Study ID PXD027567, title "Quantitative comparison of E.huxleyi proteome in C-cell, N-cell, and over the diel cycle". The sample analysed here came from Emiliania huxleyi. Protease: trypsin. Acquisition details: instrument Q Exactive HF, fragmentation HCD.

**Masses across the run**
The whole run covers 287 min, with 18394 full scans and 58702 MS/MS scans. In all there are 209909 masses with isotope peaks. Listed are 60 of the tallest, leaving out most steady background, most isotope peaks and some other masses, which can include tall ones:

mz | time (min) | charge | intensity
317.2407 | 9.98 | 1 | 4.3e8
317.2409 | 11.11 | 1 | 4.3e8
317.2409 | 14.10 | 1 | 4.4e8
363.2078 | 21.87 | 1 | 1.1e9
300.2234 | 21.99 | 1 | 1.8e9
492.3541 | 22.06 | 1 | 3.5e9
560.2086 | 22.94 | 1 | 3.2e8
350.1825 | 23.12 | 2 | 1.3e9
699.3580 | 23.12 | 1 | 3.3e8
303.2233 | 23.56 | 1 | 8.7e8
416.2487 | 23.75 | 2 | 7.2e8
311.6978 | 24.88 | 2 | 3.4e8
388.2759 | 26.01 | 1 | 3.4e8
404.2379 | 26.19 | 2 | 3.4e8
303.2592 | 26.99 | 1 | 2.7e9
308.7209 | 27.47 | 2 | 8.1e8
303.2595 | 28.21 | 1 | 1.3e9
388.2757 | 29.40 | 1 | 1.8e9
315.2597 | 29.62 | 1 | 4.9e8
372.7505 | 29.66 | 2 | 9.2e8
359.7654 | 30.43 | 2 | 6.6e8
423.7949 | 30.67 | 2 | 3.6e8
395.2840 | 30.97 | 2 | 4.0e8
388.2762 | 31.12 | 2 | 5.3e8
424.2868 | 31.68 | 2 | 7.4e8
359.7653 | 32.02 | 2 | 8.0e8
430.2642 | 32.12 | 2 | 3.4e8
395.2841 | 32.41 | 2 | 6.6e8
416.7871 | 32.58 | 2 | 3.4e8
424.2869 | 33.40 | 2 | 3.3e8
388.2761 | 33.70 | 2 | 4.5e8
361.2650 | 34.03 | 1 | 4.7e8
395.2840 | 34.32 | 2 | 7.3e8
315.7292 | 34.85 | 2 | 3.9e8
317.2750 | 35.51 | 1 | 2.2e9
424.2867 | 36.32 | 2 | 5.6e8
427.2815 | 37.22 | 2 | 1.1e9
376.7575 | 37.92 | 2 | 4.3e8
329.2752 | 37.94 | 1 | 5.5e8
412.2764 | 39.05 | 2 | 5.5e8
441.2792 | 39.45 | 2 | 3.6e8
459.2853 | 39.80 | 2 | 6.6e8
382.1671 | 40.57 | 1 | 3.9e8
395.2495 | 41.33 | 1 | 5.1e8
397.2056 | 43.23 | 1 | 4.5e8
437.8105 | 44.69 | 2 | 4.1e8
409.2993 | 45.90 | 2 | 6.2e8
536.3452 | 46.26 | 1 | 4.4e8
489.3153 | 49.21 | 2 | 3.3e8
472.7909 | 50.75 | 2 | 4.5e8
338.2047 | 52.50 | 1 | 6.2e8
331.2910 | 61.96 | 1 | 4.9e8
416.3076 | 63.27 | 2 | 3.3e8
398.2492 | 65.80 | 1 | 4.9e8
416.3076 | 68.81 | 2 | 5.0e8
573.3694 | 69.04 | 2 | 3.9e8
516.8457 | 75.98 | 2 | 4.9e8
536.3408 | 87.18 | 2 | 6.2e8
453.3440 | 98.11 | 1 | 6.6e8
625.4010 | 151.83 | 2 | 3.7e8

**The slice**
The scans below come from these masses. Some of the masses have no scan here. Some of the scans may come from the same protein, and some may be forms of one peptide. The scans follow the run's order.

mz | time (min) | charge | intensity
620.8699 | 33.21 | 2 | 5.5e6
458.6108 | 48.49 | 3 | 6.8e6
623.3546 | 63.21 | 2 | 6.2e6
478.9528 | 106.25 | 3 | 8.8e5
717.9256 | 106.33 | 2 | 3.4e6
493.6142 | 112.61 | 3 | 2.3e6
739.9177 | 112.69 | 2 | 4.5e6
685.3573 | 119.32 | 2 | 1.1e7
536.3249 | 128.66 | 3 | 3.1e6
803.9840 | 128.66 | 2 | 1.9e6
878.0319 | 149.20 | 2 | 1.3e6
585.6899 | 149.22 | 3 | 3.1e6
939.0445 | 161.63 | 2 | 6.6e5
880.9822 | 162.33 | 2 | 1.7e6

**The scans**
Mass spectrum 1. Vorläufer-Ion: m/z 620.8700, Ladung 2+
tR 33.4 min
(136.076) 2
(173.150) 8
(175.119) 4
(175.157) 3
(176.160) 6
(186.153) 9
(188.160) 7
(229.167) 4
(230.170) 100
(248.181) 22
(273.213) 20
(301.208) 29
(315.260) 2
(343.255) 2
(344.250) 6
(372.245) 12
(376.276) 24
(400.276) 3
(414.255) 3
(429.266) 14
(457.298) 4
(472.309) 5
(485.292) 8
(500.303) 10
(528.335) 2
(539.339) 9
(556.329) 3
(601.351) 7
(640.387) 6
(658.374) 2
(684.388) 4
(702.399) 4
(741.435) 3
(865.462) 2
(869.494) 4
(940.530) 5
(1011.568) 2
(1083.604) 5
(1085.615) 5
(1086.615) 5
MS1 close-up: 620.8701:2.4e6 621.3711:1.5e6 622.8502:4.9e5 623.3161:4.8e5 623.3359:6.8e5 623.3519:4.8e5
Candidates, best first:
1) (tmt)-AAGATTYK(tmt) 99%
Protein: Carbamoyl phosphate synthase arginine-specific large chain (EHUX00137_LOCUS19680, A0A7S3WED0)
Fragment matches:
* 376.276 = y_1 +K(tmt)
* 539.339 = y_2 +Y
* 640.387 = y_3 +T
* 741.435 = y_4 +T
* 869.494 = y_6 +GA
* 940.530 = y_7 +A
* 301.208 = b_1 +(tmt)-A
* 372.245 = b_2 +A
* 429.266 = b_3 +G
* 500.303 = b_4 +A
* 601.351 = b_5 +T
* 702.399 = b_6 +T
* 865.462 = b_7 +Y
* 684.388 = b_6-H2O
* 273.213 = a_1
* 344.250 = a_2
* 472.309 = a_4
* 136.076 = immonium Y
* 230.170 = intact tag

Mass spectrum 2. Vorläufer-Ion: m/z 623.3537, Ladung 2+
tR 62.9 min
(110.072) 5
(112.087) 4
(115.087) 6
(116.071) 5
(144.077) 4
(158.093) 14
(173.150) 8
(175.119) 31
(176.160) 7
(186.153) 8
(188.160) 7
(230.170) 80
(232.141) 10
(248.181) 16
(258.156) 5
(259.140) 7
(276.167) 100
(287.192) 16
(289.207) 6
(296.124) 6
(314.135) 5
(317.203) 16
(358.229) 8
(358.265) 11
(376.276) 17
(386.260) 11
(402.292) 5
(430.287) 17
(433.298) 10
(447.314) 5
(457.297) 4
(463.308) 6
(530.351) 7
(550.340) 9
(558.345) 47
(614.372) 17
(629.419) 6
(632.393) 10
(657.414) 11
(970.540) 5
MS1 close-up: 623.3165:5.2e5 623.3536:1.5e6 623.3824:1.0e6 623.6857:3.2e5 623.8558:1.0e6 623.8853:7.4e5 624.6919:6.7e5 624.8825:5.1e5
Candidates, best first:
1) (tmt)-SLQVPTDTR 85%
2) other 15%
Protein: Carbamoyl phosphate synthase arginine-specific large chain (EHUX00137_LOCUS19680, A0A7S3WED0)
Fragment matches:
* 175.119 = y_1 +R
* 276.167 = y_2 +T
* 317.203 = b_1 +(tmt)-S
* 430.287 = b_2 +L
* 558.345 = b_3 +Q
* 657.414 = b_4 +V
* 970.540 = b_7 +PTD
* 158.093 = y_1-NH3
* 258.156 = y_2-H2O
* 259.140 = y_2-NH3
* 289.207 = a_1
* 402.292 = a_2
* 530.351 = a_3
* 629.419 = a_4
* 296.124 = internal PTD-H2O
* 314.135 = internal PTD
* 112.087 = immonium R-NH3
* 230.170 = intact tag

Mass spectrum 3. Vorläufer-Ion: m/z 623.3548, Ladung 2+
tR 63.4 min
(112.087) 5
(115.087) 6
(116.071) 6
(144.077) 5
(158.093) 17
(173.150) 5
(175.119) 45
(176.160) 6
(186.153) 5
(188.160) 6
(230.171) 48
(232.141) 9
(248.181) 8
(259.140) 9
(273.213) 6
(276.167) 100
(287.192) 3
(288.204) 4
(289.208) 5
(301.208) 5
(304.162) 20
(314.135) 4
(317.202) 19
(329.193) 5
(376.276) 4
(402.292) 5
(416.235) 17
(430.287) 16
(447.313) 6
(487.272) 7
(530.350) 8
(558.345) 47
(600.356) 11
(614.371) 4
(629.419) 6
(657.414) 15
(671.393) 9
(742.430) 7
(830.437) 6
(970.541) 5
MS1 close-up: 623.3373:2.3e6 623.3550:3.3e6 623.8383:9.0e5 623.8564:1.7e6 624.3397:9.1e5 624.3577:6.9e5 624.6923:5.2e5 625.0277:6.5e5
Same precursor as scan 2. The peaks in common include that scan's b_1, b_2, b_3, b_4, b_7, y_1 and y_2.
Candidates, best first:
1) (tmt)-SLQVPTDTR 90%
Protein: Carbamoyl phosphate synthase arginine-specific large chain (EHUX00137_LOCUS19680, A0A7S3WED0)
Fragment matches:
* 175.119 = y_1 +R
* 276.167 = y_2 +T
* 317.202 = b_1 +(tmt)-S
* 430.287 = b_2 +L
* 558.345 = b_3 +Q
* 657.414 = b_4 +V
* 970.541 = b_7 +PTD
* 158.093 = y_1-NH3
* 259.140 = y_2-NH3
* 289.208 = a_1
* 402.292 = a_2
* 530.350 = a_3
* 629.419 = a_4
* 314.135 = internal PTD
* 112.087 = immonium R-NH3
* 230.171 = intact tag

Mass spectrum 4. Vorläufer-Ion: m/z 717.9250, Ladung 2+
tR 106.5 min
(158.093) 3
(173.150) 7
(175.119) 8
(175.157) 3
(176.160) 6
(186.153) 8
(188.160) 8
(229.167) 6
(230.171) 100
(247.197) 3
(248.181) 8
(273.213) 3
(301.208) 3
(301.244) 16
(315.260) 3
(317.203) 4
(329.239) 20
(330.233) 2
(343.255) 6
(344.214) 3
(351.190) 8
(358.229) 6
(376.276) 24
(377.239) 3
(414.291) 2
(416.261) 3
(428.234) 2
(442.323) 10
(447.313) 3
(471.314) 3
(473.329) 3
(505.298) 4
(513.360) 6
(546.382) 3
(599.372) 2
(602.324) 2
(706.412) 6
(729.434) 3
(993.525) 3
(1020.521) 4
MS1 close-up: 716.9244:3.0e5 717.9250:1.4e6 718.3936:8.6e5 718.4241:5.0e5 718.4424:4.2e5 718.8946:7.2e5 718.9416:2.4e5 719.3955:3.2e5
Candidates, best first:
1) (tmt)-VLATDC(cam)GIK(tmt) 99%
Protein: Carbamoyl phosphate synthase arginine-specific large chain (EHUX00137_LOCUS19680, A0A7S3WED0)
Fragment matches:
* 376.276 = y_1 +K(tmt)
* 546.382 = y_3 +GI
* 706.412 = y_4 +C(cam)
* 993.525 = y_7 +ATD
* 329.239 = b_1 +(tmt)-V
* 442.323 = b_2 +L
* 513.360 = b_3 +A
* 729.434 = b_5 +TD
* 301.244 = a_1
* 230.171 = intact tag

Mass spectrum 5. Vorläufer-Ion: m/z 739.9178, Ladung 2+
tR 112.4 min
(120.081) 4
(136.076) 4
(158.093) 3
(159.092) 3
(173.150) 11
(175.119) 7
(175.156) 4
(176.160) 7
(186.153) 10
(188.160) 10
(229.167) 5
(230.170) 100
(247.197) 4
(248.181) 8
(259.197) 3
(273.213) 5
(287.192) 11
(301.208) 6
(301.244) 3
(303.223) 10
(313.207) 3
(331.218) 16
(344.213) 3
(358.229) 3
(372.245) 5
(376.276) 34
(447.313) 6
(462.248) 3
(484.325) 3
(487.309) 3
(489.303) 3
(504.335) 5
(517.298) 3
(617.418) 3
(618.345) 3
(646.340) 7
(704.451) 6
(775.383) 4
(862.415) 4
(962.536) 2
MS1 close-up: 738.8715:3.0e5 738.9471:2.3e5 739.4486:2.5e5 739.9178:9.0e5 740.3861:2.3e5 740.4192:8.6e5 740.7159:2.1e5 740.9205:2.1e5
Candidates, best first:
1) (tmt)-TWEESLQK(tmt) 99%
Protein: Carbamoyl phosphate synthase arginine-specific large chain (EHUX00137_LOCUS19680, A0A7S3WED0)
Fragment matches:
* 376.276 = y_1 +K(tmt)
* 504.335 = y_2 +Q
* 617.418 = y_3 +L
* 704.451 = y_4 +S
* 962.536 = y_6 +EE
* 331.218 = b_1 +(tmt)-T
* 517.298 = b_2 +W
* 646.340 = b_3 +E
* 775.383 = b_4 +E
* 862.415 = b_5 +S
* 487.309 = y_2-NH3
* 344.213 = y_4-NH3²⁺
* 303.223 = a_1
* 489.303 = a_2
* 618.345 = a_3
* 159.092 = immonium W
* 230.170 = intact tag

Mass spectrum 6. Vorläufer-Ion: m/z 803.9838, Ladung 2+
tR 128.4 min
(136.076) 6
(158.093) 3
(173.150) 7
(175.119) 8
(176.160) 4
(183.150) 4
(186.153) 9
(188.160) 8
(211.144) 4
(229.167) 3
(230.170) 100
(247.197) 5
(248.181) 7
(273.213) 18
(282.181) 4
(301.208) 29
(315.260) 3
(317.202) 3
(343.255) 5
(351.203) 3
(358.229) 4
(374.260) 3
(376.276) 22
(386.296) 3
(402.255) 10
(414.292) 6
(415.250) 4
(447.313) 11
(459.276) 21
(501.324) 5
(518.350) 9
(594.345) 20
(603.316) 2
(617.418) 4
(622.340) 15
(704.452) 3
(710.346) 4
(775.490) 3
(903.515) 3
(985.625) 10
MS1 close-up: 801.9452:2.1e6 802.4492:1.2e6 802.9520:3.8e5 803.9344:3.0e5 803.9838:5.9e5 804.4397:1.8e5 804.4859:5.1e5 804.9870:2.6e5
Candidates, best first:
1) (tmt)-ATGYPLASVAAK(tmt) 99%
Protein: Carbamoyl phosphate synthase arginine-specific large chain (EHUX00137_LOCUS19680, A0A7S3WED0)
Fragment matches:
* 376.276 = y_1 +K(tmt)
* 447.313 = y_2 +A
* 518.350 = y_3 +A
* 617.418 = y_4 +V
* 704.452 = y_5 +S
* 775.490 = y_6 +A
* 985.625 = y_8 +PL
* 301.208 = b_1 +(tmt)-A
* 402.255 = b_2 +T
* 459.276 = b_3 +G
* 622.340 = b_4 +Y
* 903.515 = b_7 +PLA
* 501.324 = y_3-NH3
* 273.213 = a_1
* 374.260 = a_2
* 594.345 = a_4
* 183.150 = internal PL-CO
* 211.144 = internal PL
* 282.181 = internal PLA
* 136.076 = immonium Y
* 230.170 = intact tag

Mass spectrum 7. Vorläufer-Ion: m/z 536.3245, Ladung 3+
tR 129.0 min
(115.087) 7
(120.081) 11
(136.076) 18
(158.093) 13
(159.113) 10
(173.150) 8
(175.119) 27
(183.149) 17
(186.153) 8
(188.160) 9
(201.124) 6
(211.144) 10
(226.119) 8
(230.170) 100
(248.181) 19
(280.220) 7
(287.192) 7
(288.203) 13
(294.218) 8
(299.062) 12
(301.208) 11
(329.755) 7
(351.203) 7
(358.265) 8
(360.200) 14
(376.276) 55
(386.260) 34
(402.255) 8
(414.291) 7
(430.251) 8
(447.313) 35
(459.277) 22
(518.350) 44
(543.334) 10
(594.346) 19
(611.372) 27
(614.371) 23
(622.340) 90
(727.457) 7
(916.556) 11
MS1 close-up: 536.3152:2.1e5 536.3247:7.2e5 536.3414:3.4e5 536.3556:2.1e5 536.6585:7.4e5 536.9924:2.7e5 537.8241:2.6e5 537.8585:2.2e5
The same neutral mass as scan 6, in a different charge state. The peaks in common include scan 6's b_1, b_2, b_3, b_4, y_1, y_2 and y_3.
Candidates, best first:
1) (tmt)-ATGYPLASVAAK(tmt) 99%
Protein: Carbamoyl phosphate synthase arginine-specific large chain (EHUX00137_LOCUS19680, A0A7S3WED0)
Fragment matches:
* 376.276 = y_1 +K(tmt)
* 447.313 = y_2 +A
* 518.350 = y_3 +A
* 301.208 = b_1 +(tmt)-A
* 402.255 = b_2 +T
* 459.277 = b_3 +G
* 622.340 = b_4 +Y
* 358.265 = y_1-H2O
* 594.346 = a_4
* 136.076 = immonium Y
* 230.170 = intact tag

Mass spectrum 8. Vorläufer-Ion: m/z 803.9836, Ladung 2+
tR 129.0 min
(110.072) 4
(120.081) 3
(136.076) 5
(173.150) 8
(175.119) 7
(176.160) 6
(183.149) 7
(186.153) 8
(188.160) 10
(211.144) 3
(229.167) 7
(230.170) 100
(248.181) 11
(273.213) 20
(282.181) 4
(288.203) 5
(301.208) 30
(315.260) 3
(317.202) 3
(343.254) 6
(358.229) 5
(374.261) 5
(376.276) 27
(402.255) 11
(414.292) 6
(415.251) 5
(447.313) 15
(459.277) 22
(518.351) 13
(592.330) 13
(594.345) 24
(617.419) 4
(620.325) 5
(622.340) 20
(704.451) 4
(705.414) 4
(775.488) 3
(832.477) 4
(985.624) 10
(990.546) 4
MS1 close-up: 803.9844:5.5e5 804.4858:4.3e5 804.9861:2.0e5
The same precursor as scan 6. Recurring here: scan 6's b_4, y_1, y_2, y_3, y_4, y_5, y_6 and y_8.
Candidates, best first:
1) (tmt)-ATGYPLASVAAK(tmt) 99%
Protein: Carbamoyl phosphate synthase arginine-specific large chain (EHUX00137_LOCUS19680, A0A7S3WED0)
Fragment matches:
* 376.276 = y_1 +K(tmt)
* 447.313 = y_2 +A
* 518.351 = y_3 +A
* 617.419 = y_4 +V
* 704.451 = y_5 +S
* 775.488 = y_6 +A
* 985.624 = y_8 +PL
* 301.208 = b_1 +(tmt)-A
* 402.255 = b_2 +T
* 459.277 = b_3 +G
* 622.340 = b_4 +Y
* 832.477 = b_6 +PL
* 990.546 = b_8 +AS
* 273.213 = a_1
* 374.261 = a_2
* 594.345 = a_4
* 183.149 = internal PL-CO
* 211.144 = internal PL
* 282.181 = internal PLA
* 136.076 = immonium Y
* 230.170 = intact tag

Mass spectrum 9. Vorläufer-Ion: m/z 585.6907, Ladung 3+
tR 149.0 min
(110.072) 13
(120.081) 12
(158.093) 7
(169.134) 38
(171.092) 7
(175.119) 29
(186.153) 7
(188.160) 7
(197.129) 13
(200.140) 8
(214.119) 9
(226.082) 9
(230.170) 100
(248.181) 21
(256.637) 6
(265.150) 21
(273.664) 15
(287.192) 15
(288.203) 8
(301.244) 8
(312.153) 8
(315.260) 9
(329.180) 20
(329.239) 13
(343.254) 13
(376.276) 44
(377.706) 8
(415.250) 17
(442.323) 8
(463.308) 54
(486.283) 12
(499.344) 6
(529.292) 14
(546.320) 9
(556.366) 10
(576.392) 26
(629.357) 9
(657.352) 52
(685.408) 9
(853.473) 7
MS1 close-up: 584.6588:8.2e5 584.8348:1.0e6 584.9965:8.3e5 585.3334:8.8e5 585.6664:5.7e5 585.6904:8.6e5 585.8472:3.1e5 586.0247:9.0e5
Candidates, best first:
1) (tmt)-GQNQPVVNLLSK(tmt) 99%
Protein: Carbamoyl phosphate synthase arginine-specific large chain (EHUX00137_LOCUS19680, A0A7S3WED0)
Fragment matches:
* 376.276 = y_1 +K(tmt)
* 463.308 = y_2 +S
* 576.392 = y_3 +L
* 287.192 = b_1 +(tmt)-G
* 415.250 = b_2 +Q
* 529.292 = b_3 +N
* 657.352 = b_4 +Q
* 853.473 = b_6 +PV
* 629.357 = a_4
* 230.170 = intact tag

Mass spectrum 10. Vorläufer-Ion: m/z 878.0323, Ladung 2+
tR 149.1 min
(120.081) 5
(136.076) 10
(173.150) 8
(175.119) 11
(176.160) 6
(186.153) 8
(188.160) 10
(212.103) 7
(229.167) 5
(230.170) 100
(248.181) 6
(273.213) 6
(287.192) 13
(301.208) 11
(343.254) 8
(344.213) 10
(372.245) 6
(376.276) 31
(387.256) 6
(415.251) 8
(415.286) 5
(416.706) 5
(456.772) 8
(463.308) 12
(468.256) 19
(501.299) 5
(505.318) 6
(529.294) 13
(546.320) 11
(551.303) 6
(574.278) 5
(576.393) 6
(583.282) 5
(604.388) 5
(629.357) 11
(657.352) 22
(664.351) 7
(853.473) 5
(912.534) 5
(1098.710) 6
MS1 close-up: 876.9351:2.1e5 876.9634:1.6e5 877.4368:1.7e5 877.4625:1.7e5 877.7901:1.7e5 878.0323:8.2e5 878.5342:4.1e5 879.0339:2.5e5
The same neutral mass as scan 9, in a different charge state and at about the same time. Shared peaks include that scan's b_1, b_2, b_3, b_4, b_6, y_1, y_2 and y_3.
Candidates, best first:
1) (tmt)-GQNQPVVNLLSK(tmt) 99%
Protein: Carbamoyl phosphate synthase arginine-specific large chain (EHUX00137_LOCUS19680, A0A7S3WED0)
Fragment matches:
* 376.276 = y_1 +K(tmt)
* 463.308 = y_2 +S
* 576.393 = y_3 +L
* 1098.710 = y_8
* 287.192 = b_1 +(tmt)-G
* 415.251 = b_2 +Q
* 529.294 = b_3 +N
* 657.352 = b_4 +Q
* 853.473 = b_6 +PV
* 387.256 = a_2
* 501.299 = a_3
* 629.357 = a_4
* 230.170 = intact tag

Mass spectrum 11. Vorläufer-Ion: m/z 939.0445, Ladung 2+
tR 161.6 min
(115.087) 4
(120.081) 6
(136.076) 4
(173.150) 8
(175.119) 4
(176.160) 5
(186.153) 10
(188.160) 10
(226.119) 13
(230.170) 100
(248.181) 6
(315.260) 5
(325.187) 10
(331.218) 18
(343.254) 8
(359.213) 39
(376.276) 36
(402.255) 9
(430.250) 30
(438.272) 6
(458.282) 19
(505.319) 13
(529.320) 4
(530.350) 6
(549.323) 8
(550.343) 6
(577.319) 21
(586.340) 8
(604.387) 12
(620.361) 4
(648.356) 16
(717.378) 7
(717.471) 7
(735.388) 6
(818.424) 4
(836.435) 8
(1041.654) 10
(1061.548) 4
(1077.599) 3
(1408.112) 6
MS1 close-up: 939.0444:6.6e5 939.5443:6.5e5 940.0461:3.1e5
Candidates, best first:
1) (tmt)-EAFASTPQVLVEK(tmt) 99%
Protein: Carbamoyl phosphate synthase arginine-specific large chain (EHUX00137_LOCUS19680, A0A7S3WED0)
Fragment matches:
* 376.276 = y_1 +K(tmt)
* 505.319 = y_2 +E
* 604.387 = y_3 +V
* 717.471 = y_4 +L
* 1041.654 = y_7 +PQV
* 359.213 = b_1 +(tmt)-E
* 430.250 = b_2 +A
* 577.319 = b_3 +F
* 648.356 = b_4 +A
* 735.388 = b_5 +S
* 836.435 = b_6 +T
* 1061.548 = b_8 +PQ
* 717.378 = b_5-H2O
* 818.424 = b_6-H2O
* 331.218 = a_1
* 402.255 = a_2
* 549.323 = a_3
* 620.361 = a_4
* 226.119 = internal PQ
* 325.187 = internal PQV
* 438.272 = internal PQVL
* 120.081 = immonium F
* 230.170 = intact tag

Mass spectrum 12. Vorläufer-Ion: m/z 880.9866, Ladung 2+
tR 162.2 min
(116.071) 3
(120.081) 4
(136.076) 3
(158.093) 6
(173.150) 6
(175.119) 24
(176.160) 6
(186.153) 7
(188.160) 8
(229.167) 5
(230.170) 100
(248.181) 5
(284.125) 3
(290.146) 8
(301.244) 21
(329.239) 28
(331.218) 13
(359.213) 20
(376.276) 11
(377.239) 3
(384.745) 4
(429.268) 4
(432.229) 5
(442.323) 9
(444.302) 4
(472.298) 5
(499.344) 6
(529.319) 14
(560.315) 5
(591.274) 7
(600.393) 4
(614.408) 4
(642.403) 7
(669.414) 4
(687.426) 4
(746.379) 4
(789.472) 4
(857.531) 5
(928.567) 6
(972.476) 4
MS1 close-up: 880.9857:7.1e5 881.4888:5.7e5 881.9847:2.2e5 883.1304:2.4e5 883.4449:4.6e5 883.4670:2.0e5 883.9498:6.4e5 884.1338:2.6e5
Candidates, best first:
1) (tmt)-VLGTSVAAIEATEDR 99%
Protein: Carbamoyl phosphate synthase arginine-specific large chain (EHUX00137_LOCUS19680, A0A7S3WED0)
Fragment matches:
* 175.119 = y_1 +R
* 290.146 = y_2 +D
* 591.274 = y_5 +ATE
* 329.239 = b_1 +(tmt)-V
* 442.323 = b_2 +L
* 499.344 = b_3 +G
* 600.393 = b_4 +T
* 687.426 = b_5 +S
* 857.531 = b_7 +VA
* 928.567 = b_8 +A
* 158.093 = y_1-NH3
* 669.414 = b_5-H2O
* 301.244 = a_1
* 230.170 = intact tag

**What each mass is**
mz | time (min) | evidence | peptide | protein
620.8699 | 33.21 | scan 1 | (tmt)-AAGATTYK(tmt) | Carbamoyl phosphate synthase arginine-specific large chain (A0A7S3WED0)
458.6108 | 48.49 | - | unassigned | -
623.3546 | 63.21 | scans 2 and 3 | (tmt)-SLQVPTDTR | Carbamoyl phosphate synthase arginine-specific large chain (A0A7S3WED0)
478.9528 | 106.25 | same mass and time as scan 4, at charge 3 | (tmt)-VLATDC(cam)GIK(tmt) | Carbamoyl phosphate synthase arginine-specific large chain (A0A7S3WED0)
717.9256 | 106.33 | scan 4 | (tmt)-VLATDC(cam)GIK(tmt) | Carbamoyl phosphate synthase arginine-specific large chain (A0A7S3WED0)
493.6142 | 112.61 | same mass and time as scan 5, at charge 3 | (tmt)-TWEESLQK(tmt) | Carbamoyl phosphate synthase arginine-specific large chain (A0A7S3WED0)
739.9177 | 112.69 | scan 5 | (tmt)-TWEESLQK(tmt) | Carbamoyl phosphate synthase arginine-specific large chain (A0A7S3WED0)
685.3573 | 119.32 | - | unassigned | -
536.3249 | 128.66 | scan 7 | (tmt)-ATGYPLASVAAK(tmt) | Carbamoyl phosphate synthase arginine-specific large chain (A0A7S3WED0)
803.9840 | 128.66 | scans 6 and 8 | (tmt)-ATGYPLASVAAK(tmt) | Carbamoyl phosphate synthase arginine-specific large chain (A0A7S3WED0)
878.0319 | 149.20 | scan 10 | (tmt)-GQNQPVVNLLSK(tmt) | Carbamoyl phosphate synthase arginine-specific large chain (A0A7S3WED0)
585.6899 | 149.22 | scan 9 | (tmt)-GQNQPVVNLLSK(tmt) | Carbamoyl phosphate synthase arginine-specific large chain (A0A7S3WED0)
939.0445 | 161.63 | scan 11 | (tmt)-EAFASTPQVLVEK(tmt) | Carbamoyl phosphate synthase arginine-specific large chain (A0A7S3WED0)
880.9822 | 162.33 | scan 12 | (tmt)-VLGTSVAAIEATEDR | Carbamoyl phosphate synthase arginine-specific large chain (A0A7S3WED0)

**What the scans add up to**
- Scans 1, 2, 3, 4, 5, 6, 7, 8, 9, 10, 11 and 12: 8 peptides of Carbamoyl phosphate synthase arginine-specific large chain (EHUX00137_LOCUS19680, A0A7S3WED0). These scans cover residues 246-254, 336-343, 350-361, 569-583, 648-660, 765-776, 840-847 and 876-884 of its 1531 residues.